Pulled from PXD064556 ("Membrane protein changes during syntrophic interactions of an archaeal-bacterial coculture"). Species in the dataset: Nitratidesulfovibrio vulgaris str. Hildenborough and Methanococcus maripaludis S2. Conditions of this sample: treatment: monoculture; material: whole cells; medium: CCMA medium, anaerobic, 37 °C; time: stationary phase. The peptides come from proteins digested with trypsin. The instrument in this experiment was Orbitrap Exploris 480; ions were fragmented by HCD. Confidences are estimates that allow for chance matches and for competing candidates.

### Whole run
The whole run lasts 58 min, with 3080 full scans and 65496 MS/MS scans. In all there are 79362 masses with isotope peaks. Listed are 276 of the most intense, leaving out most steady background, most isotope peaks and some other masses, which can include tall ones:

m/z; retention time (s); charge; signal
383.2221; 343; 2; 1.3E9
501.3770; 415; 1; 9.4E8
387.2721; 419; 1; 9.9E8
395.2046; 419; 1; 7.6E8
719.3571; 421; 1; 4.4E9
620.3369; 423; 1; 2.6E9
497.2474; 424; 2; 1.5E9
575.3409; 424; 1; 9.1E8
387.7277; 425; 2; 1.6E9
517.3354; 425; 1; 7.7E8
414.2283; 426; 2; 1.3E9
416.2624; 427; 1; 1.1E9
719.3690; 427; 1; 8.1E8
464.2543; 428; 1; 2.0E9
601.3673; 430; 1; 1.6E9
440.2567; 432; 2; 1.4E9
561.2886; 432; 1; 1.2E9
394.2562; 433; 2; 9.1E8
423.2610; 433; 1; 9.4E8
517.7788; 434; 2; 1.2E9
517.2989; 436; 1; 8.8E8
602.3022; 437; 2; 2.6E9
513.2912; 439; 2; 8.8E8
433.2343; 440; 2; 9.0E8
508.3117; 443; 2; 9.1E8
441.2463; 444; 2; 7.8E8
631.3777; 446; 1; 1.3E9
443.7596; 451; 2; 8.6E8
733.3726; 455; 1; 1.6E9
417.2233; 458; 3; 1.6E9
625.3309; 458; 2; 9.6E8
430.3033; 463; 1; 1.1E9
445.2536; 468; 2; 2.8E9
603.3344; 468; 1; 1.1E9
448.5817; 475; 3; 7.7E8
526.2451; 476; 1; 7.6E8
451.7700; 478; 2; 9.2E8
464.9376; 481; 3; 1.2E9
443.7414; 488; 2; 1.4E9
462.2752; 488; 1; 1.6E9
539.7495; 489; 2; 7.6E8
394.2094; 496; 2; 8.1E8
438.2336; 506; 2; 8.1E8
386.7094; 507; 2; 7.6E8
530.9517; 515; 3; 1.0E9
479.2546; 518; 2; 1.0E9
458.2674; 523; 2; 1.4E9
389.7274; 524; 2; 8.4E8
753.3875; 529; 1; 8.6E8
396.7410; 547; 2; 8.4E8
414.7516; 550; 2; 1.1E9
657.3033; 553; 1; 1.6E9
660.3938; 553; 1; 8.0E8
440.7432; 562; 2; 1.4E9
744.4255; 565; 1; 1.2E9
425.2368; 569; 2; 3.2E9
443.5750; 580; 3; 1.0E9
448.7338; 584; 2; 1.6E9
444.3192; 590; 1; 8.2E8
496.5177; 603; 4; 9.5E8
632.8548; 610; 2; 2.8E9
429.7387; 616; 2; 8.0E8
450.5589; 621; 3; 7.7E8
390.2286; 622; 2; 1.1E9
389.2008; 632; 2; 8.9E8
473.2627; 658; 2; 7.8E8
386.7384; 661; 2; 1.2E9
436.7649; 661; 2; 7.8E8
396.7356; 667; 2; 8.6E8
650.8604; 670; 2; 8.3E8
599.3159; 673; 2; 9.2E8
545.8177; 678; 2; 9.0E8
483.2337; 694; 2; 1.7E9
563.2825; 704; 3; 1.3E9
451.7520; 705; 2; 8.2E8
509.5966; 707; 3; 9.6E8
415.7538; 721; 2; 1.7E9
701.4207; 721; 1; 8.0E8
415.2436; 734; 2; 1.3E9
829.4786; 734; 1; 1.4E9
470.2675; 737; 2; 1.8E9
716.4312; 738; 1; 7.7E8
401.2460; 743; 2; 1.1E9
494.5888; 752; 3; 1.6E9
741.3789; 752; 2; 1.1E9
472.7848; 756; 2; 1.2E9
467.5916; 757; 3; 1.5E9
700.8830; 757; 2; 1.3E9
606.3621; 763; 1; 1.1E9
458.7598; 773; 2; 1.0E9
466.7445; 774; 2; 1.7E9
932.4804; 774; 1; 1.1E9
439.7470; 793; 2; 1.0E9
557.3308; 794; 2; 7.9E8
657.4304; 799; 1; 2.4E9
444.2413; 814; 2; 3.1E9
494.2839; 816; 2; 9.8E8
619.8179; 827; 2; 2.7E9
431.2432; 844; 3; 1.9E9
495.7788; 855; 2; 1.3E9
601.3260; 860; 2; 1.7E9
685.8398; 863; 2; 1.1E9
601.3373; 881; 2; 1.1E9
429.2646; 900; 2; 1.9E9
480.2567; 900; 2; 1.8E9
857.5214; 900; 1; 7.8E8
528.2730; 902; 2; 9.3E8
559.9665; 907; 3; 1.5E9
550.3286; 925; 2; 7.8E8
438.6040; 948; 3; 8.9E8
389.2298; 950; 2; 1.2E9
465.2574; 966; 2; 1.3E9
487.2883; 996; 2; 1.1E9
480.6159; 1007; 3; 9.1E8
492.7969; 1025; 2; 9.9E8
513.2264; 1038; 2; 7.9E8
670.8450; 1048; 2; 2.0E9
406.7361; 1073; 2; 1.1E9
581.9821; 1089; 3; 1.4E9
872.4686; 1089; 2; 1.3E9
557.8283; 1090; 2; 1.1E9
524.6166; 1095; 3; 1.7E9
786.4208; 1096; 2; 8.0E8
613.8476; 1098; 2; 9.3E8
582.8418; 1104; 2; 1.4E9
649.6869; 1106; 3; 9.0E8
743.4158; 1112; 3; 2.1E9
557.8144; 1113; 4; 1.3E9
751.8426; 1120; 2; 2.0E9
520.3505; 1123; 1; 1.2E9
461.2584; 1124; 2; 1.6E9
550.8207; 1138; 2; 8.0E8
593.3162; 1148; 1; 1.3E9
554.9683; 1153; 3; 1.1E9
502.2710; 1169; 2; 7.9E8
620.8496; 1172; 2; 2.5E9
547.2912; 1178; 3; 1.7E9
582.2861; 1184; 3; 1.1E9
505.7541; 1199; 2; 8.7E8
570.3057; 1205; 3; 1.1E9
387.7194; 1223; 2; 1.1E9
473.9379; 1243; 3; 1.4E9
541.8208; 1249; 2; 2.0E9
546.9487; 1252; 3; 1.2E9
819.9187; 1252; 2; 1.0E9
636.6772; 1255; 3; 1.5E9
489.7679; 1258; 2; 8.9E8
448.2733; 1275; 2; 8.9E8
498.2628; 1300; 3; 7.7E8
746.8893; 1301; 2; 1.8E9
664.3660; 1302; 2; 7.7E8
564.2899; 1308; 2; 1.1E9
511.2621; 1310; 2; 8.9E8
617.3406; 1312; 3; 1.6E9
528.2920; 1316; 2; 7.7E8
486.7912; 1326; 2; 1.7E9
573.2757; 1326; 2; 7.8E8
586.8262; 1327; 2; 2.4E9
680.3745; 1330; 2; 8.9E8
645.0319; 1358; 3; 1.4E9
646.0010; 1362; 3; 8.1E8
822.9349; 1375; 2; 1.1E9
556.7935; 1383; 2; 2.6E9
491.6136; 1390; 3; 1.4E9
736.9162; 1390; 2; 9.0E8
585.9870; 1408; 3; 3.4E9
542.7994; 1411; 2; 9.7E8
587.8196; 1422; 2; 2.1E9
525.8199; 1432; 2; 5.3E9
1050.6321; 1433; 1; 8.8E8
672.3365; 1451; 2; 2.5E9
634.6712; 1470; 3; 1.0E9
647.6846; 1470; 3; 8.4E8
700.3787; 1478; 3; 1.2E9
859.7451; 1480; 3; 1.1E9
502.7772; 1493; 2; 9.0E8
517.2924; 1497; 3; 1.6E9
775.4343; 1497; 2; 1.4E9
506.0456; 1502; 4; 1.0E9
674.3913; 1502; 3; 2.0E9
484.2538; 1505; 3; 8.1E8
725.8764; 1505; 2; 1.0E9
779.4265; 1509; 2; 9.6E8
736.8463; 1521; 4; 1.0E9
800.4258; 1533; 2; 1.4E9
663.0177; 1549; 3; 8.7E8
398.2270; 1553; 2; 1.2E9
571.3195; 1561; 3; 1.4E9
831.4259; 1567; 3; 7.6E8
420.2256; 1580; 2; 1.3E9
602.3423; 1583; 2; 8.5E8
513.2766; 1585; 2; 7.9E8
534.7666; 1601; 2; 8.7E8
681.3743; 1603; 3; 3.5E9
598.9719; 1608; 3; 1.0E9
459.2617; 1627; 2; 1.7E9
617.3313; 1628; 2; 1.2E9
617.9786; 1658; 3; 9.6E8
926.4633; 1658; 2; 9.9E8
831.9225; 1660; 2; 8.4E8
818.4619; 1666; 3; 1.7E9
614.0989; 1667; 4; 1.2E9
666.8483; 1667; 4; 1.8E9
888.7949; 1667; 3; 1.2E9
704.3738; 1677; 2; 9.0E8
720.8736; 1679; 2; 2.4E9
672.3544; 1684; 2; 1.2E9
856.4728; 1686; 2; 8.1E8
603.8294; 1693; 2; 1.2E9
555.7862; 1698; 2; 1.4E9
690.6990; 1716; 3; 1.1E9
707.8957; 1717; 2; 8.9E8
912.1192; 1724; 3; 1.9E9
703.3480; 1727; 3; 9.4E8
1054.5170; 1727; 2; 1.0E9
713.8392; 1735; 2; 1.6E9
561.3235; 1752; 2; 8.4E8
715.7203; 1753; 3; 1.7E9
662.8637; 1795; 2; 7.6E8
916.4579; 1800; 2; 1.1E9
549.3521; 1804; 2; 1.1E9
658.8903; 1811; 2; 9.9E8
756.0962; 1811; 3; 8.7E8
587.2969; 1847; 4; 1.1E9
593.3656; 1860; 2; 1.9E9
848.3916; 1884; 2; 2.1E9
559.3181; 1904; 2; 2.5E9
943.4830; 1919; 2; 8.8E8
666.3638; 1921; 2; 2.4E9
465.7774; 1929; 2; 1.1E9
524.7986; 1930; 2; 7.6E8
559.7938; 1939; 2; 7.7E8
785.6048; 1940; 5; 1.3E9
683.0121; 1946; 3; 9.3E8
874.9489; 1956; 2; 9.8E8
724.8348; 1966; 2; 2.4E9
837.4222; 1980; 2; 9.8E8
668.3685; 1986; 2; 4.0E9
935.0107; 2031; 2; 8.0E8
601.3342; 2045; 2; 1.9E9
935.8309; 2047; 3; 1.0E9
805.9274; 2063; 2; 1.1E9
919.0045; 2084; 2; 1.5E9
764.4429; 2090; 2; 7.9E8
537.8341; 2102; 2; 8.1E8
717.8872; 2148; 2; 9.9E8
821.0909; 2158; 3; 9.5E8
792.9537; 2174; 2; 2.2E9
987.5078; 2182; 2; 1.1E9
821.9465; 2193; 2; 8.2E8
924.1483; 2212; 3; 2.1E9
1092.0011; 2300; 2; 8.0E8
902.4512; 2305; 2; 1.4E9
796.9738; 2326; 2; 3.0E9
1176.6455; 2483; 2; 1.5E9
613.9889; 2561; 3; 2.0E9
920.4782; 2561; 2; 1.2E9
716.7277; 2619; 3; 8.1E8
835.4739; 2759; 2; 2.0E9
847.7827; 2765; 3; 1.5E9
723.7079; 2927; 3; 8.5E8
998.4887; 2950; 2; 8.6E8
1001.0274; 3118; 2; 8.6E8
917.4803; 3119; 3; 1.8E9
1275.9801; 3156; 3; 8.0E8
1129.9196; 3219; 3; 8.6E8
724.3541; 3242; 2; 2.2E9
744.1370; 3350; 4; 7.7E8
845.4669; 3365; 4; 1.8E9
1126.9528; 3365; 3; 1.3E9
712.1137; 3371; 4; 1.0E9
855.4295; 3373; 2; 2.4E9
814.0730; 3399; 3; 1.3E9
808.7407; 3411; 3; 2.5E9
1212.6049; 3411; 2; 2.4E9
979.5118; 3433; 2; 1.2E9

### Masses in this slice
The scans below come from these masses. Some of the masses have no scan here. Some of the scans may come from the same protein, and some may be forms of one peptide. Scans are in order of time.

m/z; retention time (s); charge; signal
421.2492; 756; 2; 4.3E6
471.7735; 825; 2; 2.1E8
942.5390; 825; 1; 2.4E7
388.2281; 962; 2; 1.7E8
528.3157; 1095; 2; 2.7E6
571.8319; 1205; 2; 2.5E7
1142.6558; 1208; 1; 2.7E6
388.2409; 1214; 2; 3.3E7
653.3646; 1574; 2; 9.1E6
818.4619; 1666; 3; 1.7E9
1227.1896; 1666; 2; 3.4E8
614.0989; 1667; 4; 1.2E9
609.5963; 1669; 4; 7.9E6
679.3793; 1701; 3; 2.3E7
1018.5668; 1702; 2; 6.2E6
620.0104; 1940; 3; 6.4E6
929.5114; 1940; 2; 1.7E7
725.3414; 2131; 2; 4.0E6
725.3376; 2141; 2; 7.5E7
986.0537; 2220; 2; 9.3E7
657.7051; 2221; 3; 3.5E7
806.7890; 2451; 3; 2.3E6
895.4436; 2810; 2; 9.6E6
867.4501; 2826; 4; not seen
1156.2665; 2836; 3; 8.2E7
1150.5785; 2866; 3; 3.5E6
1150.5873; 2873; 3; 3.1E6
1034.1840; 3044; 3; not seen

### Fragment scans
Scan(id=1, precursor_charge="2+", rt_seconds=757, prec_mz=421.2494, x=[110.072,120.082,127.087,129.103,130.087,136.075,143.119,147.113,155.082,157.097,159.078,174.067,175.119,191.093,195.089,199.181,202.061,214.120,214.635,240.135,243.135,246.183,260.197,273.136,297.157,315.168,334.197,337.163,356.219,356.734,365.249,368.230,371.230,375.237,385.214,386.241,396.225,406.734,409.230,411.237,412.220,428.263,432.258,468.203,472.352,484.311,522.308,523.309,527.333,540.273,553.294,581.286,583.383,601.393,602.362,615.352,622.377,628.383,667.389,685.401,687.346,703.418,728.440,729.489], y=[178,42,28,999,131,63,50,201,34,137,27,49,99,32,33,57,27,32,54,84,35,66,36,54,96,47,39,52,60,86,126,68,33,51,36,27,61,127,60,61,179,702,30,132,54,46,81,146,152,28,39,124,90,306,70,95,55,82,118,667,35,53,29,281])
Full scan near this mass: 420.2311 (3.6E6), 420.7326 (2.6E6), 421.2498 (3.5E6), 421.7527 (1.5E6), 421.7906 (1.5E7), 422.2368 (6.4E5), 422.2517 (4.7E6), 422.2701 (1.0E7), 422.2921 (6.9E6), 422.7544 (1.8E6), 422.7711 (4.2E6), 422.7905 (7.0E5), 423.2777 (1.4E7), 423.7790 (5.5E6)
Assignment: GVGTVPVGR [almost certain, 99%]
From: Elongation factor 1-alpha (tuf, Q6LXI1)
Peak assignments: 129.10 a2, 157.10 b2, 159.08 int. GT, 175.12 y1, 214.12 b3, 214.64 y4++, 297.16 b4-H2O, 315.17 b4, 334.20 y7-H2O++, 396.23 b5-H2O, 411.24 y4-NH3, 428.26 y4, 527.33 y5, 628.38 y6, 685.40 y7

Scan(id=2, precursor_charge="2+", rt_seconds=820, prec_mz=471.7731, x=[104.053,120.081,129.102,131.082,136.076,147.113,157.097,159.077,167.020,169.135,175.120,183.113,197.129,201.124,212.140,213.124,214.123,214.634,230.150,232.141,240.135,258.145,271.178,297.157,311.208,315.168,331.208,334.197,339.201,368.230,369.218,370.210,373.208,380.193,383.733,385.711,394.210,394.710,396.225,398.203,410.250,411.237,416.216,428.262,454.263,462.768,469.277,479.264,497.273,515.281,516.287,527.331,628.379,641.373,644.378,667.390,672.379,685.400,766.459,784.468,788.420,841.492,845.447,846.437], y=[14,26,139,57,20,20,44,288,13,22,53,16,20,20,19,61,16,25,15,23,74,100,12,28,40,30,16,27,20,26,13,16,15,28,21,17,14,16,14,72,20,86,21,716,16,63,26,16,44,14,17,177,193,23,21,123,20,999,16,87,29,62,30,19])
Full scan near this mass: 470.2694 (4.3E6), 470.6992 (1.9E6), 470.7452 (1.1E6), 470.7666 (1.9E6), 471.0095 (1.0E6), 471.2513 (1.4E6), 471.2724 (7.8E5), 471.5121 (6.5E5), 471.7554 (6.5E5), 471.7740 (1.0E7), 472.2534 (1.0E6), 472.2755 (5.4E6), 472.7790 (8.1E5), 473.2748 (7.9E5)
Compared with scan 1, the neutral mass is about 101.05 Da heavier. Recurring here: that scan's y1, y4, y5, y6 and y7. Moved by the same mass: scan 1's b2 to 258.15 (b3 here), b3 to 315.17 (b4 here), b4 to 416.22 (b5 here).
Assignment: TGVGTVPVGR [almost certain, 99%]
From: Elongation factor 1-alpha (tuf, Q6LXI1)
Peak assignments: 129.10 int. GV-CO, 131.08 a2, 157.10 int. GV, 159.08 b2, 169.14 int. VP-CO, 175.12 y1, 183.11 int. TV-H2O, 197.13 int. VP, 201.12 int. TV, 230.15 a3, 232.14 y2, 240.14 b3-H2O, 258.15 b3, 297.16 b4-H2O, 315.17 b4, 331.21 y3, 334.20 y7-H2O++, 383.73 y8-H2O++, 398.20 b5-H2O, 410.25 y4-H2O, 411.24 y4-NH3, 416.22 b5, 428.26 y4, 462.77 parent-H2O++, 497.27 b6-H2O, 515.28 b6, 527.33 y5, 628.38 y6, 667.39 y7-H2O, 685.40 y7, 766.46 y8-H2O, 784.47 y8, 841.49 y9

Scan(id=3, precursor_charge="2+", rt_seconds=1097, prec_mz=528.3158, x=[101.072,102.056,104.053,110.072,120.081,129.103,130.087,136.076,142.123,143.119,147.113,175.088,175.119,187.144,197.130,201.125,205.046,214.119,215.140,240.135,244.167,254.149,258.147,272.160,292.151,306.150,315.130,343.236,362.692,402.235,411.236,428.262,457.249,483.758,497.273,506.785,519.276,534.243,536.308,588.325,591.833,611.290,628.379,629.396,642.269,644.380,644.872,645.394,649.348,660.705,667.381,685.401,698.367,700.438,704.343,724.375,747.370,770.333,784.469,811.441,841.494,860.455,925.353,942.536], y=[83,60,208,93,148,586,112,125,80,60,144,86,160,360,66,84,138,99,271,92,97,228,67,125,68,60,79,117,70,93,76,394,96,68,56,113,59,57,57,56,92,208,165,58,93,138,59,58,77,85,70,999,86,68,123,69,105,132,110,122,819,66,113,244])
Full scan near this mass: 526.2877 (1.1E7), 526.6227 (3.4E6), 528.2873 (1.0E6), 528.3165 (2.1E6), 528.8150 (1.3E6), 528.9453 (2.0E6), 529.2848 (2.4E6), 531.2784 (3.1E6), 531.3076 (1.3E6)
Relative to scan 2, the neutral mass is about 113.09 Da heavier. Shared peaks include that scan's y1, y4, y6, y7, y8 and y9. Moved by the same mass: scan 2's b2 to 272.16 (b3 here).
Assignment: ITGVGTVPVGR [almost certain, 99%]
From: Elongation factor 1-alpha (tuf, Q6LXI1)
Peak assignments: 175.12 y1, 187.14 a2, 197.13 b2-H2O, 201.13 int. TV, 214.12 int. GVG, 215.14 b2, 240.14 int. TGV-H2O, 244.17 a3, 254.15 b3-H2O, 258.15 int. TGV, 272.16 b3, 411.24 y4-NH3, 428.26 y4, 628.38 y6, 685.40 y7, 784.47 y8, 841.49 y9, 942.54 y10

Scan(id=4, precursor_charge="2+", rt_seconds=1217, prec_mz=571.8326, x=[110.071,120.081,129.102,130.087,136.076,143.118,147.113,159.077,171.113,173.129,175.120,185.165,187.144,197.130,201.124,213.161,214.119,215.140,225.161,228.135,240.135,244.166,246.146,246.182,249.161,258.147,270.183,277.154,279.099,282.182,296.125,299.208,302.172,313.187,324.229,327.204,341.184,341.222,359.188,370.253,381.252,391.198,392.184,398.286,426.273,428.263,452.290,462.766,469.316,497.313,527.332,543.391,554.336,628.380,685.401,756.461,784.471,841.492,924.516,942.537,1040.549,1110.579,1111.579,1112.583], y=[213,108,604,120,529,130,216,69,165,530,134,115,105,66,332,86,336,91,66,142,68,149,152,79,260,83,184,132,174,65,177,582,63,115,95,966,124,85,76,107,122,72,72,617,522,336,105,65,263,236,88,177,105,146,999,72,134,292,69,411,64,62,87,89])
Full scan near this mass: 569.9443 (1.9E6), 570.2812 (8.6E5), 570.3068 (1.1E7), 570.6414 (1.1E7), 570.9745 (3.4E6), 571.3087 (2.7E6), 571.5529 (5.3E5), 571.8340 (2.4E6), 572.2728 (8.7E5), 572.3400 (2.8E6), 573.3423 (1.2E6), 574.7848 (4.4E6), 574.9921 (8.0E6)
Against scan 3, the neutral mass is about 87.03 Da heavier. Recurring here: scan 3's y1, y4, y6, y7, y8, y9 and y10. Shifted by that mass: scan 3's b2 to 302.17 (b3 here).
Assignment: SITGVGTVPVGR [almost certain, 99%]
From: Elongation factor 1-alpha (tuf, Q6LXI1)
Peak assignments: 173.13 a2, 175.12 y1, 201.12 b2, 214.12 int. GVG, 240.14 int. TGV-H2O, 258.15 int. TGV, 302.17 b3, 341.18 b4-H2O, 428.26 y4, 462.77 y10-H2O++, 527.33 y5, 628.38 y6, 685.40 y7, 784.47 y8, 841.49 y9, 942.54 y10

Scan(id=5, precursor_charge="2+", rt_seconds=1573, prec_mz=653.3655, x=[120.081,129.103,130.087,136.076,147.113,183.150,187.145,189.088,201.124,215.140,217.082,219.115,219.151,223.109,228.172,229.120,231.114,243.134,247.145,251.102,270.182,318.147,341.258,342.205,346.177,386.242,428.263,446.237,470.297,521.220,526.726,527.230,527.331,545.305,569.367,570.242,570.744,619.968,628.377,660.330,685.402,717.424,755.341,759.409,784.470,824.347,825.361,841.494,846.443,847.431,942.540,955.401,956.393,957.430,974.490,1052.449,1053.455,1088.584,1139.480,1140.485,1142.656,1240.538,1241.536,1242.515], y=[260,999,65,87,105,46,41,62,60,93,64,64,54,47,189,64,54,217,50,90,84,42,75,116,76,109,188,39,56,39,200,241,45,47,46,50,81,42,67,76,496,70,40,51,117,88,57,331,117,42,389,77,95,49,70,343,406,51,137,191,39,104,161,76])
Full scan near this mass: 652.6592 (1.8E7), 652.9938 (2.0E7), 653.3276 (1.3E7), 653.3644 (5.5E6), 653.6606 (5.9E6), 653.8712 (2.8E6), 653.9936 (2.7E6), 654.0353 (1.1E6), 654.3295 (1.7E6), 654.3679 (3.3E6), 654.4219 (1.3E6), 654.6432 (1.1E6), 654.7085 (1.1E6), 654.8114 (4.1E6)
Against scan 4, this peptide measures about 163.07 Da heavier. The peaks in common include that scan's y4, y5, y6, y7, y8, y9 and y10.
Assignment: YSITGVGTVPVGR [almost certain, 99%]
From: Elongation factor 1-alpha (tuf, Q6LXI1)
Peak assignments: 136.08 immonium Y, 223.11 a2, 251.10 b2, 346.18 b3-H2O, 428.26 y4, 527.33 y5, 628.38 y6, 685.40 y7, 784.47 y8, 841.49 y9, 942.54 y10, 1142.66 y12

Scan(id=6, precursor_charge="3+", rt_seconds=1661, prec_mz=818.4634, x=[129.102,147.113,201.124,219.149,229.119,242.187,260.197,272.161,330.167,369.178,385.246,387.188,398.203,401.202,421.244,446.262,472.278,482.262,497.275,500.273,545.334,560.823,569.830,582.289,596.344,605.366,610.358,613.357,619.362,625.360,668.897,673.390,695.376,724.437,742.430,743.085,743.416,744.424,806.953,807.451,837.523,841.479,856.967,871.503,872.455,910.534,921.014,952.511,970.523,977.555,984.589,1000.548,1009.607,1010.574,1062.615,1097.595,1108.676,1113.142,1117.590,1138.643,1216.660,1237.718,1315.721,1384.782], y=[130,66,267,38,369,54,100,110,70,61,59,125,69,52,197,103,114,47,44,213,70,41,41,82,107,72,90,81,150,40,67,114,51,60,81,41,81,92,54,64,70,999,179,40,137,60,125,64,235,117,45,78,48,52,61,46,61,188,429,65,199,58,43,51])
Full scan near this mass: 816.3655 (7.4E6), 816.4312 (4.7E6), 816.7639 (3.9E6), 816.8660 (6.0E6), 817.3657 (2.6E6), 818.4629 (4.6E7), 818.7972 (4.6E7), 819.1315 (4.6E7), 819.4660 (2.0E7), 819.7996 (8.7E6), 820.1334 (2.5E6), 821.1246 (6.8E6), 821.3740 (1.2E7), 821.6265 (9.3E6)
Assignment: VETGIIKPGDKVVFEPAGAVGEIK [almost certain, 99%]
From: Elongation factor 1-alpha (tuf, Q6LXI1)
Peak assignments: 129.10 y1-H2O, 147.11 y1, 201.12 a2, 229.12 b2, 242.19 y2-H2O, 260.20 y2, 272.16 int. TGI, 330.17 b3, 369.18 b4-H2O, 385.25 int. TGII, 387.19 b4, 398.20 int. KPGD, 401.20 int. ETGI, 421.24 y9++, 446.26 y4, 472.28 a5, 482.26 b5-H2O, 497.28 int. PGDKV, 500.27 b5, 545.33 y5, 560.82 b11-H2O++, 569.83 b11++, 596.34 int. PGDKVV, 610.36 b12-H2O++, 613.36 b6, 619.36 b12++, 668.90 b13++, 673.39 y7, 742.43 b14++, 744.42 y8, 806.95 b15++, 807.45 b15++ isotope, 841.48 y9, 856.97 y17++, 921.01 y18++, 952.51 y10-H2O, 970.52 y10, 977.56 y19++, 1062.62 y21++, 1097.60 b22++, 1113.14 y22++, 1117.59 y11, 1138.64 b11, 1216.66 y12, 1237.72 b12, 1315.72 y13

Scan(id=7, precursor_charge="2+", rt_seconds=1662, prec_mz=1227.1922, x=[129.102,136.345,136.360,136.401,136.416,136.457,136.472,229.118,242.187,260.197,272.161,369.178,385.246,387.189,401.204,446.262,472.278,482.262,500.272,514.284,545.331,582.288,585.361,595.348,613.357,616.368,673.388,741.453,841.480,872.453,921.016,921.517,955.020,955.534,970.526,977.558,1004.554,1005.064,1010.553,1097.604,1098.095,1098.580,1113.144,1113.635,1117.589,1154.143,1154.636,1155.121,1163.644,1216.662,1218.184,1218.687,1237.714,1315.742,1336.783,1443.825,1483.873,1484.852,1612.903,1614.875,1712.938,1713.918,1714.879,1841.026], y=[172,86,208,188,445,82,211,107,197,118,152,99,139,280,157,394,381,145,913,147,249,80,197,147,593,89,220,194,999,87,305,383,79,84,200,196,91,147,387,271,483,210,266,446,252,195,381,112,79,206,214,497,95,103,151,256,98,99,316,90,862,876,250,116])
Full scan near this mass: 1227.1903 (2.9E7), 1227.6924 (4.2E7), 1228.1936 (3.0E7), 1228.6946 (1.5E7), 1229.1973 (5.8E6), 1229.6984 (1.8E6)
Same neutral mass as scan 6, at another charge and at about the same time. The peaks in common include that scan's y9, y10, y11, y12, y13, y18++, y19++ and y22++.
Assignment: VETGIIKPGDKVVFEPAGAVGEIK [almost certain, 99%]
From: Elongation factor 1-alpha (tuf, Q6LXI1)
Peak assignments: 129.10 y1-H2O, 229.12 b2, 242.19 y2-H2O, 260.20 y2, 272.16 int. TGI, 369.18 b4-H2O, 385.25 int. TGII, 387.19 b4, 401.20 int. ETGI, 446.26 y4, 472.28 a5, 482.26 b5-H2O, 500.27 b5, 545.33 y5, 585.36 a6, 595.35 b6-H2O, 613.36 b6, 616.37 y6, 673.39 y7, 741.45 b7, 841.48 y9, 921.02 y18++, 921.52 y18++ isotope, 955.02 b19++, 970.53 y10, 977.56 y19++, 1004.55 b20++, 1005.06 b20++ isotope, 1010.55 b10, 1097.60 b22++, 1113.14 y22++, 1117.59 y11, 1154.14 b23++, 1154.64 b23++ isotope, 1216.66 y12, 1218.18 parent-H2O++, 1218.69 parent-NH3++, 1237.71 b12, 1315.74 y13, 1336.78 b13, 1443.83 y14, 1483.87 b14, 1612.90 b15, 1712.94 y17, 1841.03 y18

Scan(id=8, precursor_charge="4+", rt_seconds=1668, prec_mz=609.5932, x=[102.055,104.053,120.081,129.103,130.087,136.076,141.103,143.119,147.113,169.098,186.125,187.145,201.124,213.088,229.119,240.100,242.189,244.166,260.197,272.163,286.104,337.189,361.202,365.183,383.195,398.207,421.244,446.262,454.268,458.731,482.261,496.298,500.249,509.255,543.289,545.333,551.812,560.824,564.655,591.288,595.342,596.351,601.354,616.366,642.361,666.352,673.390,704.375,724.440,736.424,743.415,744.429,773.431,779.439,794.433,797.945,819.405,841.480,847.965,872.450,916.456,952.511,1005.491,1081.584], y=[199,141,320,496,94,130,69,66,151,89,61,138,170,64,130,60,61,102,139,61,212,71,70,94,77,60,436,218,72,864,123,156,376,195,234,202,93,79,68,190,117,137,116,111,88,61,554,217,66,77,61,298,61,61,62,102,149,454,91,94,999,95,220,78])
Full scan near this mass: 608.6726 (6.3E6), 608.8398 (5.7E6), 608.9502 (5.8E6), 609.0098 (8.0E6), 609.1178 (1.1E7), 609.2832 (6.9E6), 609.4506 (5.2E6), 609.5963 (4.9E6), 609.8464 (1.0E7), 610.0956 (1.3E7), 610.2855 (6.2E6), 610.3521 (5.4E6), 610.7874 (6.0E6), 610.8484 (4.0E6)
Compared with scan 6, the neutral mass is about 18.02 Da lighter. Recurring here: that scan's y1, y2, y4, y5, y7, y8, y9 and y9++. Shifted by that mass, divided by the ion's charge: scan 6's b6 to 595.34, b11++ to 560.82, b15++ to 797.95.
Assignment: VET(-h2o)GIIKPGDKVVFEPAGAVGEIK [about even, 60%]; VETGIIKPGD(-h2o)KVVFEPAGAVGEIK [less likely, 20%]
The fragments leave the site open.
From: Elongation factor 1-alpha (tuf, Q6LXI1), if the peptide is right
Peak assignments, assuming the first: 102.06 immonium E, 120.08 immonium F, 129.10 y1-H2O, 130.09 y1-NH3, 147.11 y1, 201.12 a2, 229.12 b2, 242.19 y2-H2O, 260.20 y2, 383.20 int. ET(-h2o)GI, 398.21 int. KPGD, 421.24 y9++, 446.26 y4, 454.27 a5, 482.26 b5, 545.33 y5, 551.81 b11-H2O++, 560.82 b11++, 564.66 b16+++, 595.34 b6, 601.35 b12-H2O++, 616.37 y6, 673.39 y7, 736.42 y22+++, 744.43 y8, 779.44 y23+++, 797.95 b15++, 841.48 y9, 847.97 y17-H2O++, 952.51 y10-H2O

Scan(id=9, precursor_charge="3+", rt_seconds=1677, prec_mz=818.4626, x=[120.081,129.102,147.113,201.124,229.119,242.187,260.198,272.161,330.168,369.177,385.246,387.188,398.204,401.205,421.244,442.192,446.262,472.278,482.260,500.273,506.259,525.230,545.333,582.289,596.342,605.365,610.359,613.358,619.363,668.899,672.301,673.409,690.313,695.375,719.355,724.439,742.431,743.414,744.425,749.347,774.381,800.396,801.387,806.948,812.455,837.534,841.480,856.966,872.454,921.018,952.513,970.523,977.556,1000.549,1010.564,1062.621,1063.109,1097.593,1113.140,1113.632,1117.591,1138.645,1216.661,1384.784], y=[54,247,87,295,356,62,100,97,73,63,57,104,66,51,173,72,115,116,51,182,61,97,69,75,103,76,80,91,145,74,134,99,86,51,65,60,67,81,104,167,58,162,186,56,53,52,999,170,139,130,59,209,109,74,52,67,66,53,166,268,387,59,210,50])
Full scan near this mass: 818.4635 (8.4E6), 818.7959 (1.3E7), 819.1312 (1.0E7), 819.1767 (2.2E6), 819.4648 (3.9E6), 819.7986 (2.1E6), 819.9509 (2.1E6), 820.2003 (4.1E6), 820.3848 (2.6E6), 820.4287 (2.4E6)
Same precursor as scan 6 and at about the same time. Recurring here: scan 6's y9++, y10, y11, y12, y17++, y18++, y19++ and y22++.
Assignment: VETGIIKPGDKVVFEPAGAVGEIK [almost certain, 99%]
From: Elongation factor 1-alpha (tuf, Q6LXI1)
Peak assignments: 120.08 immonium F, 129.10 y1-H2O, 147.11 y1, 201.12 a2, 229.12 b2, 242.19 y2-H2O, 260.20 y2, 272.16 int. TGI, 330.17 b3, 369.18 b4-H2O, 385.25 int. TGII, 387.19 b4, 398.20 int. KPGD, 401.21 int. ETGI, 421.24 y9++, 446.26 y4, 472.28 a5, 482.26 b5-H2O, 500.27 b5, 545.33 y5, 596.34 int. PGDKVV, 610.36 b12-H2O++, 613.36 b6, 619.36 b12++, 668.90 b13++, 742.43 b14++, 744.43 y8, 806.95 b15++, 812.46 parent-H2O+++, 841.48 y9, 856.97 y17++, 921.02 y18++, 952.51 y10-H2O, 970.52 y10, 977.56 y19++, 1010.56 b10, 1097.59 b22++, 1113.14 y22++, 1113.63 y22++ isotope, 1117.59 y11, 1138.65 b11, 1216.66 y12

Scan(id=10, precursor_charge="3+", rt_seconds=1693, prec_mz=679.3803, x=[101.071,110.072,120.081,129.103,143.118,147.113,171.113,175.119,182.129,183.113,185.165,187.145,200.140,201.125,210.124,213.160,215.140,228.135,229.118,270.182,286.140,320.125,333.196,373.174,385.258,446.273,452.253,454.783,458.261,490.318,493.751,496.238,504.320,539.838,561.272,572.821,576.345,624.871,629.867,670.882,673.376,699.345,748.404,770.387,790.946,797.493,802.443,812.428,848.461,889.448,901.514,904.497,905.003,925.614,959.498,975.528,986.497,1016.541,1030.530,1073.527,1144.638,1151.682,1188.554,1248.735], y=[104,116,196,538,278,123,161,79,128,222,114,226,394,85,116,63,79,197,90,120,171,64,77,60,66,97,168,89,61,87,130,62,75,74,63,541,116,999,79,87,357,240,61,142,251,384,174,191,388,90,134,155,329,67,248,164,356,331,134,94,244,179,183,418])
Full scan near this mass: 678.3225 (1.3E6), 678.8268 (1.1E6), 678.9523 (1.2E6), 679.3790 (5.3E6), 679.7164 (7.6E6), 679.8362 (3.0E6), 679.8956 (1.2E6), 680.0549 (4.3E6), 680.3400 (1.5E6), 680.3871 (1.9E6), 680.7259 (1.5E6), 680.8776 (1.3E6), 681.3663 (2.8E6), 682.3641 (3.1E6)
Assignment: QVIDGFQPPEKPTTLPLR [highly likely, 90%]
From: Elongation factor 1-alpha (tuf, Q6LXI1)
Peak assignments: 101.07 a1, 120.08 immonium F, 175.12 y1, 185.17 int. VI-CO, 187.15 int. TL-CO, 200.14 a2, 201.13 int. ID-CO, 210.12 b2-H2O, 213.16 int. VI, 215.14 int. TL, 228.14 b2, 229.12 int. ID, 286.14 int. IDG, 320.13 int. DGF, 385.26 y3, 452.25 int. PPEK, 454.78 y8-NH3++, 496.24 b5-NH3, 576.35 y10++, 624.87 y11++, 673.38 parent-H2O+++, 770.39 b7-H2O, 790.95 y14++, 797.49 y7, 848.46 y15++, 905.00 y16++, 1151.68 y10, 1248.74 y11

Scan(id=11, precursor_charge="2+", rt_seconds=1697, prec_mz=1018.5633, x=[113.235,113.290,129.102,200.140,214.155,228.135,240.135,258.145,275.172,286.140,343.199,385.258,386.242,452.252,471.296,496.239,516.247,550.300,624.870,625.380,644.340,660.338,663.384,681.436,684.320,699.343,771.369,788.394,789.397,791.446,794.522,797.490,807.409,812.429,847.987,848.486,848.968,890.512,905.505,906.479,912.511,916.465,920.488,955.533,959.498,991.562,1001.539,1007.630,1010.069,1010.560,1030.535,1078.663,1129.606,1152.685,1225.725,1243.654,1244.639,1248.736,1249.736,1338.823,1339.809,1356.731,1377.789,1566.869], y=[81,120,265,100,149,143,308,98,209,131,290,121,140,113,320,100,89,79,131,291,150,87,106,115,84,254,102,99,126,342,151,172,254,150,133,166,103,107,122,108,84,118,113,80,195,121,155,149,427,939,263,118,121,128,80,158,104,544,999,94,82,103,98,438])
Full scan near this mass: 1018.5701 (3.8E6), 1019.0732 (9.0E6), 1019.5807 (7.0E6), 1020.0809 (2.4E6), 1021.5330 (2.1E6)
Same neutral mass as scan 10, in a different charge state and at about the same time. Recurring here: that scan's b2, y3, y7, y11 and y11++.
Assignment: QVIDGFQPPEKPTTLPLR [more likely than not, 80%]
From: Elongation factor 1-alpha (tuf, Q6LXI1), if the peptide is right
Peak assignments: 200.14 a2, 228.14 b2, 385.26 y3, 496.24 b5-NH3, 624.87 y11++, 660.34 b6, 771.37 b7-NH3, 788.39 b7, 797.49 y7, 1248.74 y11

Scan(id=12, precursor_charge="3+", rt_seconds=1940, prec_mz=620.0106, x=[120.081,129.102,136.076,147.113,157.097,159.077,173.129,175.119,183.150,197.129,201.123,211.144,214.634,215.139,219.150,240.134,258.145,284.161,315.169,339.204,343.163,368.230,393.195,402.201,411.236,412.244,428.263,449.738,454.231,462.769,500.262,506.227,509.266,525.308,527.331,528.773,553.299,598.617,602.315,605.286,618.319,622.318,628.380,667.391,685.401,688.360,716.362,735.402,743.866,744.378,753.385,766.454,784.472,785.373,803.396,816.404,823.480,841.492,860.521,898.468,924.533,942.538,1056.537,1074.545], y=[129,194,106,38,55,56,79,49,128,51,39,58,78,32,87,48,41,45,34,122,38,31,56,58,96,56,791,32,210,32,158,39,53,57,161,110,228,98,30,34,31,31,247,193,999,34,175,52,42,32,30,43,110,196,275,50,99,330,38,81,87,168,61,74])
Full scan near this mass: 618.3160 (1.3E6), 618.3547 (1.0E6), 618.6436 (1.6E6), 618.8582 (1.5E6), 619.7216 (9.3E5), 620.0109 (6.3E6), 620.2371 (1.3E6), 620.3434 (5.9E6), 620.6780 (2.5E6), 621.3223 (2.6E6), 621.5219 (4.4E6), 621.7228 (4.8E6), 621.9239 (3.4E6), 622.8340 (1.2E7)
Against scan 5, the neutral mass is about 552.29 Da heavier. Shared peaks include scan 5's y4, y5, y6, y7, y8, y9 and y10. Shifted by that mass: scan 5's b2 to 803.40 (b7 here).
Assignment: PIQDVYSITGVGTVPVGR [almost certain, 99%]
From: Elongation factor 1-alpha (tuf, Q6LXI1)
Peak assignments: 129.10 int. GV-CO, 136.08 immonium Y, 157.10 int. GV, 159.08 int. TG, 173.13 int. SI-CO, 175.12 y1, 183.15 a2, 197.13 int. VP, 201.12 int. SI, 211.14 b2, 214.63 y4++, 215.14 int. IT, 240.13 int. TGV-H2O, 258.15 int. TGV, 315.17 int. TGVG, 339.20 b3, 343.16 int. QDV, 411.24 y4-NH3, 412.24 y9-H2O++, 428.26 y4, 454.23 b4, 462.77 y10-H2O++, 506.23 int. QDVY, 525.31 a5, 527.33 y5, 553.30 b5, 628.38 y6, 667.39 y7-H2O, 685.40 y7, 716.36 b6, 766.45 y8-H2O, 784.47 y8, 803.40 b7, 823.48 y9-H2O, 841.49 y9, 898.47 b8-H2O, 924.53 y10-H2O, 942.54 y10, 1056.54 b10-H2O, 1074.55 b10

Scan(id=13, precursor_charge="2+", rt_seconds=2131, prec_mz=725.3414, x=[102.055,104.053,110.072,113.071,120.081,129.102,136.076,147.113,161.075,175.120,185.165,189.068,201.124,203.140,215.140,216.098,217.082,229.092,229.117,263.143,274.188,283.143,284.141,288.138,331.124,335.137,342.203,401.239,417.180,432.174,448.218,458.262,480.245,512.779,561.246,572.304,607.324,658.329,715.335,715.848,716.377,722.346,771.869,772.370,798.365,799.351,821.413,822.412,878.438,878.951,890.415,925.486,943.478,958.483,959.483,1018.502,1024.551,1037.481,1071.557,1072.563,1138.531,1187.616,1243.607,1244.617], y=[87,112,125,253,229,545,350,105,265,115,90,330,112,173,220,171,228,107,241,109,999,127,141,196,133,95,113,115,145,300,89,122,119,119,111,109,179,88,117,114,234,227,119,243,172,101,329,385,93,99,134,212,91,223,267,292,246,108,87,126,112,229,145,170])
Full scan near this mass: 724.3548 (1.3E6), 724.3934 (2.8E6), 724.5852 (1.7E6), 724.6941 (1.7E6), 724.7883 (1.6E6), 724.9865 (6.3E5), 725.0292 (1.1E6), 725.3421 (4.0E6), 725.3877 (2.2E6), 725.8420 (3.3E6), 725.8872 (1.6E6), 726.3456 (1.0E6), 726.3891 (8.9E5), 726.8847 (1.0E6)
Assignment: SENTPWYNGPTLA [almost certain, 99%]
From: Elongation factor 1-alpha (tuf, Q6LXI1)
Peak assignments: 102.06 immonium E, 136.08 immonium Y, 203.14 y2, 217.08 b2, 331.12 b3, 401.24 y4, 432.17 b4, 458.26 y5, 572.30 y6, 1018.50 y9

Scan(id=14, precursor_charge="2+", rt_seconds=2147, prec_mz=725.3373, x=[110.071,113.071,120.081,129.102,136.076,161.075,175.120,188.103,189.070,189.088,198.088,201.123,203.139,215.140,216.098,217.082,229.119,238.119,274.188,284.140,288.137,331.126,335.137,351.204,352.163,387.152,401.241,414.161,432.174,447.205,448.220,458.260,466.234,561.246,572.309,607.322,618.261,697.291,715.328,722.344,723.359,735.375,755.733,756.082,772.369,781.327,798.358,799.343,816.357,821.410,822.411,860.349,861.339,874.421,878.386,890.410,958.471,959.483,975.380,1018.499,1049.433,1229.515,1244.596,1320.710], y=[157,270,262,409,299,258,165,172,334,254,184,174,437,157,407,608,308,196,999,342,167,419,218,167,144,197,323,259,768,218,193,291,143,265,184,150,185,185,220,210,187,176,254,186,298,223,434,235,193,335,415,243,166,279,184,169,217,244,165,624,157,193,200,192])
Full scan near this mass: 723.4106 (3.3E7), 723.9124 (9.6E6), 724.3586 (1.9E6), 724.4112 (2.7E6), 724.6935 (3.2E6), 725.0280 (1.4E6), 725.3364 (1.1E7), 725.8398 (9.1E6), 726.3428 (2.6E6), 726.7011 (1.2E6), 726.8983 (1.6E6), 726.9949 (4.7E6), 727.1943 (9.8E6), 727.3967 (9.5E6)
Same precursor as scan 13 and at about the same time. The peaks in common include scan 13's b2, b3, b4, y2, y4, y5, y6 and y9.
Assignment: SENTPWYNGPTLA [almost certain, 99%]
From: Elongation factor 1-alpha (tuf, Q6LXI1)
Peak assignments: 136.08 immonium Y, 189.09 a2, 203.14 y2, 217.08 b2, 331.13 b3, 335.14 int. YNG, 401.24 y4, 414.16 b4-H2O, 432.17 b4, 447.21 int. PWY, 458.26 y5, 561.25 int. PWYN, 572.31 y6, 697.29 b6-H2O, 735.38 y7, 860.35 b7-H2O, 861.34 b7-NH3, 975.38 b8-NH3, 1018.50 y9, 1049.43 b9, 1229.52 b11-H2O

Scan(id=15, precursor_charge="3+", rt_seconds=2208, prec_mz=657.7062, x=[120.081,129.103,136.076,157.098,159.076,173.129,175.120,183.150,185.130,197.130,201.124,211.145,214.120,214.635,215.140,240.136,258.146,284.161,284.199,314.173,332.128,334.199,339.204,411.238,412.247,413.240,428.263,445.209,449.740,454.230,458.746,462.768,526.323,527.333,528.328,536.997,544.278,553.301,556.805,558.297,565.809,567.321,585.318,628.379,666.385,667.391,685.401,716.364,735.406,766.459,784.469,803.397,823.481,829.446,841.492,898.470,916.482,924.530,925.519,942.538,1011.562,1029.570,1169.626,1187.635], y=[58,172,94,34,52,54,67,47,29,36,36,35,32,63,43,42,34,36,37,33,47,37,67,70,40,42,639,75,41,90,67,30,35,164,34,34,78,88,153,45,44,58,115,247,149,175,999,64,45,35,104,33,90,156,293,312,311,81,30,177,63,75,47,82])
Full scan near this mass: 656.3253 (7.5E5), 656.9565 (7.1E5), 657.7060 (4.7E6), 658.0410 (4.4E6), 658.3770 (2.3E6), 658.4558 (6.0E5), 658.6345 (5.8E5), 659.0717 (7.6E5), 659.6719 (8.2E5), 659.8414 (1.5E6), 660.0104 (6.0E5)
Against scan 12, this peptide measures about 113.09 Da heavier. Recurring here: that scan's y4, y4++, y5, y6, y7, y8, y9 and y10. Moved by the same mass: scan 12's b4 to 567.32 (b5 here), b5 to 666.39 (b6 here), b6 to 829.45 (b7 here), b7 to 916.48 (b8 here), b10 to 1187.64 (b11 here).
Assignment: LPIQDVYSITGVGTVPVGR [almost certain, 98%]
From: Elongation factor 1-alpha (tuf, Q6LXI1)
Peak assignments: 129.10 int. GV-CO, 136.08 immonium Y, 157.10 int. GV, 159.08 int. TG, 173.13 int. SI-CO, 175.12 y1, 183.15 a2, 197.13 int. VP, 201.12 int. SI, 211.15 b2, 214.12 int. GVG, 214.64 y4++, 215.14 int. IT, 240.14 int. TGV-H2O, 258.15 int. TGV, 334.20 y7-H2O++, 339.20 int. PIQ, 411.24 y4-NH3, 412.25 y9-H2O++, 428.26 y4, 454.23 int. PIQD, 462.77 y10-H2O++, 527.33 y5, 553.30 int. PIQDV, 567.32 b5, 628.38 y6, 666.39 b6, 667.39 y7-H2O, 685.40 y7, 716.36 int. PIQDVY, 766.46 y8-H2O, 784.47 y8, 823.48 y9-H2O, 829.45 b7, 841.49 y9, 898.47 b8-H2O, 916.48 b8, 924.53 y10-H2O, 925.52 y10-NH3, 942.54 y10, 1011.56 b9-H2O, 1029.57 b9, 1169.63 b11-H2O, 1187.64 b11

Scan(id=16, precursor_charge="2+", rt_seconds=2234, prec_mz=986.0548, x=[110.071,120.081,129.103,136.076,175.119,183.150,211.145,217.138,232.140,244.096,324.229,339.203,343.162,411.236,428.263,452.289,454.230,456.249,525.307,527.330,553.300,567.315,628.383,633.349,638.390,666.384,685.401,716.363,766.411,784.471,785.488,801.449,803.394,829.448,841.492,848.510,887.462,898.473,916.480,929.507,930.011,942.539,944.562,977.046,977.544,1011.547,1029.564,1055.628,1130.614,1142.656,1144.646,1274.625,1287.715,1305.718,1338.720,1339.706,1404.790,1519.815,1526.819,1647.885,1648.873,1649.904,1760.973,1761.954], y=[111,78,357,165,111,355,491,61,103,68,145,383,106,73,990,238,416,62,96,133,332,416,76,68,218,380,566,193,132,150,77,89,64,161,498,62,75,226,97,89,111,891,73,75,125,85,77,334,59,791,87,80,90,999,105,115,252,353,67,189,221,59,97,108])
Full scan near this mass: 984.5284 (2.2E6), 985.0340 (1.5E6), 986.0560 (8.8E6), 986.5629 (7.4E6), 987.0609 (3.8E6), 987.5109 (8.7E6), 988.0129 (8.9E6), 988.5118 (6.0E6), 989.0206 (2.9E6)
The same neutral mass as scan 15, in a different charge state and at about the same time. Shared peaks include that scan's y1, y4, y5, y6, y7, y8, y9 and y10.
Assignment: LPIQDVYSITGVGTVPVGR [almost certain, 99%]
From: Elongation factor 1-alpha (tuf, Q6LXI1)
Peak assignments: 136.08 immonium Y, 175.12 y1, 183.15 a2, 211.15 b2, 232.14 y2, 244.10 int. QD, 324.23 b3, 339.20 int. PIQ, 343.16 int. QDV, 411.24 y4-NH3, 428.26 y4, 452.29 b4, 454.23 int. PIQD, 456.25 int. IQDV, 527.33 y5, 553.30 int. PIQDV, 567.32 b5, 628.38 y6, 638.39 a6, 666.38 b6, 685.40 y7, 716.36 int. PIQDVY, 784.47 y8, 801.45 a7, 829.45 b7, 841.49 y9, 898.47 b8-H2O, 916.48 b8, 929.51 y18++, 930.01 y18++ isotope, 942.54 y10, 977.05 parent-H2O++, 977.54 parent-NH3++, 1011.55 b9-H2O, 1029.56 b9, 1055.63 y11, 1130.61 b10, 1142.66 y12, 1287.72 y13-H2O, 1305.72 y13, 1404.79 y14, 1519.82 y15, 1526.82 b15-NH3, 1647.89 y16, 1760.97 y17

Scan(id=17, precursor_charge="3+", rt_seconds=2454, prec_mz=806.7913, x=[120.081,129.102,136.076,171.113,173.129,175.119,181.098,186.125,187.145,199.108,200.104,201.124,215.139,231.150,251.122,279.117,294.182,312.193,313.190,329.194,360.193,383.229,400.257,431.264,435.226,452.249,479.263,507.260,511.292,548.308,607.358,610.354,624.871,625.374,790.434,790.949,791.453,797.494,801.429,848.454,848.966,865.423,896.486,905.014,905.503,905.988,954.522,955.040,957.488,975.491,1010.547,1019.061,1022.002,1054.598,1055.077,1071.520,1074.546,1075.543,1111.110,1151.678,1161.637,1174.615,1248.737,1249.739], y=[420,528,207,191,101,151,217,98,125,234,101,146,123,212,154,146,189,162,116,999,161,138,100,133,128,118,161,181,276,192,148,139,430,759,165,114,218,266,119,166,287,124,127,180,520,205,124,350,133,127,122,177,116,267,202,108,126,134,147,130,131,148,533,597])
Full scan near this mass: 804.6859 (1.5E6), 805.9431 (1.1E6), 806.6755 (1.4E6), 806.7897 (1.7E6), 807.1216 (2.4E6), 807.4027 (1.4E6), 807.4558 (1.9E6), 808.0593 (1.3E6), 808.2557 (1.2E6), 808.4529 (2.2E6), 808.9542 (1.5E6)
Relative to scan 10, this peptide measures about 382.23 Da heavier. The peaks in common include scan 10's y1, y7, y10, y11, y11++, y14++, y15++ and y16++. Shifted by that mass: that scan's b2 to 610.35 (b6 here).
Assignment: PTLAQVIDGFQPPEKPTTLPLR [almost certain, 99%]
From: Elongation factor 1-alpha (tuf, Q6LXI1)
Peak assignments: 120.08 immonium F, 171.11 a2, 175.12 y1, 181.10 b2-H2O, 199.11 b2, 294.18 b3-H2O, 312.19 b3, 313.19 int. LAQ, 383.23 b4, 452.25 int. PPEK, 511.29 b5, 610.35 b6, 624.87 y11++, 790.95 y14++, 797.49 y7, 848.45 y15++, 896.49 y16-NH3++, 905.01 y16++, 954.52 y17++, 1151.68 y10, 1248.74 y11, 1249.74 y11 isotope

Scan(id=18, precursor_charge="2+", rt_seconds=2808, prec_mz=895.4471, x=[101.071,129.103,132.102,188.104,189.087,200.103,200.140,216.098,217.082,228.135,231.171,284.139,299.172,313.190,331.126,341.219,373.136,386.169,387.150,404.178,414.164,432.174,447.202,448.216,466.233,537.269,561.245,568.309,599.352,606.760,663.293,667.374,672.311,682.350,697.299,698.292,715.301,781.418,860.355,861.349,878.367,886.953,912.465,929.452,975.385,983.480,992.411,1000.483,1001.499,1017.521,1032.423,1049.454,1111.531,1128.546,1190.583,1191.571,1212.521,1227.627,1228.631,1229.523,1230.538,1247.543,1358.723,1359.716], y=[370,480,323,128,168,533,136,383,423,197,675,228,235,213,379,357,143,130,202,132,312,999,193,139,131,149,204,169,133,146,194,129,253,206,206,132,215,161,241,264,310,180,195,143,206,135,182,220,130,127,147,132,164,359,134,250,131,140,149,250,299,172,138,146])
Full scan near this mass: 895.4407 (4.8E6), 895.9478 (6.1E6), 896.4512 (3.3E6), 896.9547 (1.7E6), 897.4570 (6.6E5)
Relative to scan 13, this peptide measures about 340.21 Da heavier. The peaks in common include that scan's b2, b3 and b4. Shifted by that mass: scan 13's y9 to 1358.72 (y12 here).
Assignment: SENTPWYNGPTLAQVI [almost certain, 99%]
From: Elongation factor 1-alpha (tuf, Q6LXI1)
Peak assignments: 101.07 immonium Q, 132.10 y1, 189.09 a2, 217.08 b2, 231.17 y2, 299.17 int. AQV, 313.19 int. LAQ, 331.13 b3, 341.22 y3-H2O, 404.18 a4, 414.16 b4-H2O, 432.17 b4, 447.20 int. PWY, 561.25 int. PWYN, 697.30 b6-H2O, 715.30 b6, 860.36 b7-H2O, 861.35 b7-NH3, 878.37 b7, 975.39 b8-NH3, 992.41 b8, 1032.42 b9-NH3, 1229.52 b11-H2O, 1247.54 b11, 1358.72 y12, 1359.72 y12 isotope

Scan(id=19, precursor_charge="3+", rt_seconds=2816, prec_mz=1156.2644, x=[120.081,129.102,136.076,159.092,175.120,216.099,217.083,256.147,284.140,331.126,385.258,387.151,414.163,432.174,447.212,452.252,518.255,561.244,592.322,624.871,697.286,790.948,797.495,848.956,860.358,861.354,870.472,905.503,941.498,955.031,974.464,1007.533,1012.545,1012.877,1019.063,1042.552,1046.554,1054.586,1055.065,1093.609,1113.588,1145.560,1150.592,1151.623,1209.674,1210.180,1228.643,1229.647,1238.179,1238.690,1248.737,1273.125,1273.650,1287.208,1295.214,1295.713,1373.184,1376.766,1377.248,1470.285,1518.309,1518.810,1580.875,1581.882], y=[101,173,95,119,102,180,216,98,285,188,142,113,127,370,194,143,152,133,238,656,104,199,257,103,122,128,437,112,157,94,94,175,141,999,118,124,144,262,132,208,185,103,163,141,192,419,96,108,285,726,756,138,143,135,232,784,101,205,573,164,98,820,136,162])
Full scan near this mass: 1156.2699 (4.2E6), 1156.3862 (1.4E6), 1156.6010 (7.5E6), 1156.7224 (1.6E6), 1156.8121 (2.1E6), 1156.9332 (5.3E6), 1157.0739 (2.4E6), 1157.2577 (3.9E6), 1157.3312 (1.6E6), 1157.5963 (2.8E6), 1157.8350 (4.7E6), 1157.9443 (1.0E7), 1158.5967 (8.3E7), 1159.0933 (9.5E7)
Against scan 17, this peptide measures about 1048.42 Da heavier. Recurring here: that scan's y1, y7, y11, y11++ and y14++.
Assignment: SENTPWYNGPTLAQVIDGFQPPEKPTTLPLR [highly likely, 90%]
From: Elongation factor 1-alpha (tuf, Q6LXI1)
Peak assignments: 120.08 immonium F, 136.08 immonium Y, 159.09 immonium W, 175.12 y1, 217.08 b2, 331.13 b3, 385.26 y3, 414.16 b4-H2O, 432.17 b4, 452.25 int. PPEK, 561.24 int. PWYN, 624.87 y11++, 790.95 y14++, 797.50 y7, 860.36 b7-H2O, 861.35 b7-NH3, 1150.59 parent-NH3+++, 1209.67 y22++, 1210.18 y22++ isotope, 1238.18 y23++, 1238.69 y23++ isotope, 1248.74 y11, 1295.21 y24++, 1518.31 y27++, 1580.88 y14, 1581.88 y14 isotope

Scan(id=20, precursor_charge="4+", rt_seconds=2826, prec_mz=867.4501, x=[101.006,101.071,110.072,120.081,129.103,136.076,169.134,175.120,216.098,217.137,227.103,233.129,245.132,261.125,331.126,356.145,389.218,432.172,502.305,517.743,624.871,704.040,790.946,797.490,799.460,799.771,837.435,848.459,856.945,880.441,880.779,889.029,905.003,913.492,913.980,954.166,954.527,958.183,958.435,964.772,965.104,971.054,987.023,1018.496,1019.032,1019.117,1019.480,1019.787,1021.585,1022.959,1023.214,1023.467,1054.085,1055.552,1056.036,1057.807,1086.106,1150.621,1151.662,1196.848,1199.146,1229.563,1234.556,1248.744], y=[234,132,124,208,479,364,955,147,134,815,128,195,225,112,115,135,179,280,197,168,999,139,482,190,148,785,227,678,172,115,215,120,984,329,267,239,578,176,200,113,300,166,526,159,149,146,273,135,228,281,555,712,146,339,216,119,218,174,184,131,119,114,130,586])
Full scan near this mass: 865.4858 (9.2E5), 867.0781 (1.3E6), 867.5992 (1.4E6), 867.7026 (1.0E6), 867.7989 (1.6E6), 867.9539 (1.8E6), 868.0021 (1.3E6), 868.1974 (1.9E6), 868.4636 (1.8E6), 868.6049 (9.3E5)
Same neutral mass as scan 19, at another charge and at about the same time. The peaks in common include scan 19's b3, b4, y1, y7, y11, y11++ and y14++.
Assignment: SENTPWYNGPTLAQVIDGFQPPEKPTTLPLR [highly likely, 90%]
From: Elongation factor 1-alpha (tuf, Q6LXI1)
Peak assignments: 101.07 immonium Q, 120.08 immonium F, 136.08 immonium Y, 175.12 y1, 331.13 b3, 432.17 b4, 624.87 y11++, 790.95 y14++, 797.49 y7, 848.46 y15++, 905.00 y16++, 954.53 y17++, 1054.09 y19++, 1248.74 y11

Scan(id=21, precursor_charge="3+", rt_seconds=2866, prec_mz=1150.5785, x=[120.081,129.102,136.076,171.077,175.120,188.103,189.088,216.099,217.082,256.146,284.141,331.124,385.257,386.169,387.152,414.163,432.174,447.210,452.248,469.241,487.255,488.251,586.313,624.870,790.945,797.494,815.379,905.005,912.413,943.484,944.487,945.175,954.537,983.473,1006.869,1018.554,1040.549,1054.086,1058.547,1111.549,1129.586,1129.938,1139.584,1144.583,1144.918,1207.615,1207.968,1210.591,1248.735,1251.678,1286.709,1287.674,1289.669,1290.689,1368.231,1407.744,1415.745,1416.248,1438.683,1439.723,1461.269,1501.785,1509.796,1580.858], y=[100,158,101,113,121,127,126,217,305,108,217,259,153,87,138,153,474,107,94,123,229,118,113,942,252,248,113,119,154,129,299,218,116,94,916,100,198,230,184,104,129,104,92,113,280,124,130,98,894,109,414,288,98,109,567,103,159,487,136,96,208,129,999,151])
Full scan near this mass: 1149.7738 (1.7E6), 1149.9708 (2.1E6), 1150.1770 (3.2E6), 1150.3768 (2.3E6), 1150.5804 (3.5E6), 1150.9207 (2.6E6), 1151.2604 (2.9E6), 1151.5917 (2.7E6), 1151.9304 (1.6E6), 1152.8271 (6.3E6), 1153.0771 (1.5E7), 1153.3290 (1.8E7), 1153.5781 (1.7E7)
Assignment: SENTPWYN(-nh3)GPTLAQVIDGFQPPEKPTTLPLR [less likely, 35%]
From: Elongation factor 1-alpha (tuf, Q6LXI1), if the peptide is right
Peak assignments: 120.08 immonium F, 136.08 immonium Y, 175.12 y1, 188.10 int. NT-CO, 189.09 a2, 216.10 int. NT, 217.08 b2, 256.15 int. PW-CO, 284.14 int. PW, 331.12 b3, 385.26 y3, 414.16 b4-H2O, 432.17 b4, 624.87 y11++, 790.95 y14++, 797.49 y7, 905.01 y16++, 954.54 y17++, 1018.55 y18++, 1040.55 y28+++, 1054.09 y19++, 1144.58 parent-H2O+++, 1144.92 parent-NH3+++, 1248.74 y11, 1286.71 y24++, 1368.23 y25++, 1461.27 y26++, 1509.80 y27++

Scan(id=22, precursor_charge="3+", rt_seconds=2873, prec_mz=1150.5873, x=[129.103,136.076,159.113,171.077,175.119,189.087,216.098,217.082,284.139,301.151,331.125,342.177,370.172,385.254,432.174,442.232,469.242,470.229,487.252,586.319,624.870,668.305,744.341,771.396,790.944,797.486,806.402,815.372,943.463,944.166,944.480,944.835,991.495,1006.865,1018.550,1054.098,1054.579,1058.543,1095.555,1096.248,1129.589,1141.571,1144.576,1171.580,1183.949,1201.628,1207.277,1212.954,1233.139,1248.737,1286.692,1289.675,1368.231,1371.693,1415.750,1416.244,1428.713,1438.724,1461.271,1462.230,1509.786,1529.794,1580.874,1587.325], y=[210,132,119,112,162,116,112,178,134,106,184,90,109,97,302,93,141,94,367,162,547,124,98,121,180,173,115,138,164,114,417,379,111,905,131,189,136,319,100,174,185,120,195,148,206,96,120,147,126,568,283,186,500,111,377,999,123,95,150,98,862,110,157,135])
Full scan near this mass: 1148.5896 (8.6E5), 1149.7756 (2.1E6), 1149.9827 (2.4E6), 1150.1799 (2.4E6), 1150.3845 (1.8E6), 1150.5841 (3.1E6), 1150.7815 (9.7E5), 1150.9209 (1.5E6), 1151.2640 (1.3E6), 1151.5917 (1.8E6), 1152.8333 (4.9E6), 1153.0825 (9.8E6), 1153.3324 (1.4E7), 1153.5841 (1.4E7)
Assignment: SENTPWYN(-nh3)GPTLAQVIDGFQPPEKPTTLPLR [less likely, 35%]
From: Elongation factor 1-alpha (tuf, Q6LXI1), if the peptide is right
Peak assignments: 136.08 immonium Y, 175.12 y1, 189.09 a2, 217.08 b2, 331.13 b3, 385.25 y3, 432.17 b4, 624.87 y11++, 790.94 y14++, 797.49 y7, 1018.55 y18++, 1054.10 y19++, 1144.58 parent-H2O+++, 1248.74 y11, 1286.69 y24++, 1368.23 y25++, 1461.27 y26++, 1509.79 y27++, 1580.87 y14

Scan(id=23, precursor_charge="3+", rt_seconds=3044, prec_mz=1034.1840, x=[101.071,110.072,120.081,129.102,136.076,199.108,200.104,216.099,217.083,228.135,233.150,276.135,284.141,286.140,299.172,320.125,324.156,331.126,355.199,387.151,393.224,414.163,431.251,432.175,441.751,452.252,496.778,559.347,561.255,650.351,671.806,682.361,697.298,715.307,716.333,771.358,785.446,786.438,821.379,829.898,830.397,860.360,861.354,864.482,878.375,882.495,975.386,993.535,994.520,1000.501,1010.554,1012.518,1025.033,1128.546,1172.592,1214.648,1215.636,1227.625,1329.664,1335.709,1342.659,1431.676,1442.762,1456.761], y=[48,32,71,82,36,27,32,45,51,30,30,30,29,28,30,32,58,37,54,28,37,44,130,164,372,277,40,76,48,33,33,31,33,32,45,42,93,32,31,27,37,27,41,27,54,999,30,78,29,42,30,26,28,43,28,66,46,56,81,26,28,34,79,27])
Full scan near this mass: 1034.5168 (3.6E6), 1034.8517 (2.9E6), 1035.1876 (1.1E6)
Against scan 20, this peptide measures about 366.24 Da lighter. Recurring here: scan 20's b3 and b4. Shifted by that mass, divided by the ion's charge: that scan's y7 to 431.25 (y4 here), y11 to 882.50 (y8 here), y11++ to 441.75 (y8++ here).
Assignment: SENTPWYNGPTLAQVIDGFQPPEKPTTL [almost certain, 99%]
From: Elongation factor 1-alpha (tuf, Q6LXI1)
Peak assignments: 101.07 immonium Q, 120.08 immonium F, 136.08 immonium Y, 199.11 int. TP, 200.10 int. AQ, 216.10 int. NT, 217.08 b2, 228.14 int. QV, 233.15 y2, 276.14 int. FQ, 284.14 int. PW, 286.14 int. IDG, 299.17 int. AQV, 320.13 int. DGF, 324.16 int. PPE, 331.13 b3, 355.20 int. PEK, 393.22 y7++, 414.16 b4-H2O, 431.25 y4, 432.18 b4, 441.75 y8++, 452.25 int. PPEK, 496.78 y9-H2O++, 559.35 y5, 650.35 int. PPEKPT, 697.30 b6-H2O, 715.31 b6, 785.45 y7, 860.36 b7-H2O, 861.35 b7-NH3, 864.48 y8-H2O, 878.38 b7, 882.50 y8, 975.39 b8-NH3, 993.54 y9-NH3, 1010.55 y9, 1214.65 y11, 1329.66 y12, 1442.76 y13

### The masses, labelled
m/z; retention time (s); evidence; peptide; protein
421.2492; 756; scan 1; GVGTVPVGR; tuf
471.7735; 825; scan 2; TGVGTVPVGR; tuf
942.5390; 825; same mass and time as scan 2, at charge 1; TGVGTVPVGR; tuf
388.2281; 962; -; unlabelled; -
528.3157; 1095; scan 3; ITGVGTVPVGR; tuf
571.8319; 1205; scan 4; SITGVGTVPVGR; tuf
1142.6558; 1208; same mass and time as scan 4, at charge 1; SITGVGTVPVGR; tuf
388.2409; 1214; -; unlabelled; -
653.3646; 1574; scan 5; YSITGVGTVPVGR; tuf
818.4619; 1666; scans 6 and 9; VETGIIKPGDKVVFEPAGAVGEIK; tuf
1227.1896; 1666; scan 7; VETGIIKPGDKVVFEPAGAVGEIK; tuf
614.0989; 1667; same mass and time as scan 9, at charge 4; VETGIIKPGDKVVFEPAGAVGEIK; tuf
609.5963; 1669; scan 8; VET(-h2o)GIIKPGDKVVFEPAGAVGEIK (uncertain); tuf, if the peptide is right
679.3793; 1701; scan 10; QVIDGFQPPEKPTTLPLR; tuf
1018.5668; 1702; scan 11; QVIDGFQPPEKPTTLPLR (uncertain); tuf, if the peptide is right
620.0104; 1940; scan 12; PIQDVYSITGVGTVPVGR; tuf
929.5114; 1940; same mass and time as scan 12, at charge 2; PIQDVYSITGVGTVPVGR; tuf
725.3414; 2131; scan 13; SENTPWYNGPTLA; tuf
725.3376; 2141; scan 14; SENTPWYNGPTLA; tuf
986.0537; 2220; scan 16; LPIQDVYSITGVGTVPVGR; tuf
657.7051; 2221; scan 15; LPIQDVYSITGVGTVPVGR; tuf
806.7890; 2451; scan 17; PTLAQVIDGFQPPEKPTTLPLR; tuf
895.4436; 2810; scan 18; SENTPWYNGPTLAQVI; tuf
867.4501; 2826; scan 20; SENTPWYNGPTLAQVIDGFQPPEKPTTLPLR; tuf
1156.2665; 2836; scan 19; SENTPWYNGPTLAQVIDGFQPPEKPTTLPLR; tuf
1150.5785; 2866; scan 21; SENTPWYN(-nh3)GPTLAQVIDGFQPPEKPTTLPLR (only a guess); tuf, if the peptide is right
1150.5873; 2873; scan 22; SENTPWYN(-nh3)GPTLAQVIDGFQPPEKPTTLPLR (only a guess); tuf, if the peptide is right
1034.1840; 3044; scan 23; SENTPWYNGPTLAQVIDGFQPPEKPTTL; tuf

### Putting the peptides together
- Scans 1, 2, 3, 4, 5, 6, 7, 9, 10, 12, 13, 14, 15, 16, 17, 18, 19, 20 and 23: 14 peptides of Elongation factor 1-alpha (tuf, Q6LXI1). These scans cover residues 200-273 of its 428 residues. Scans 8, 11, 21 and 22 may belong here too.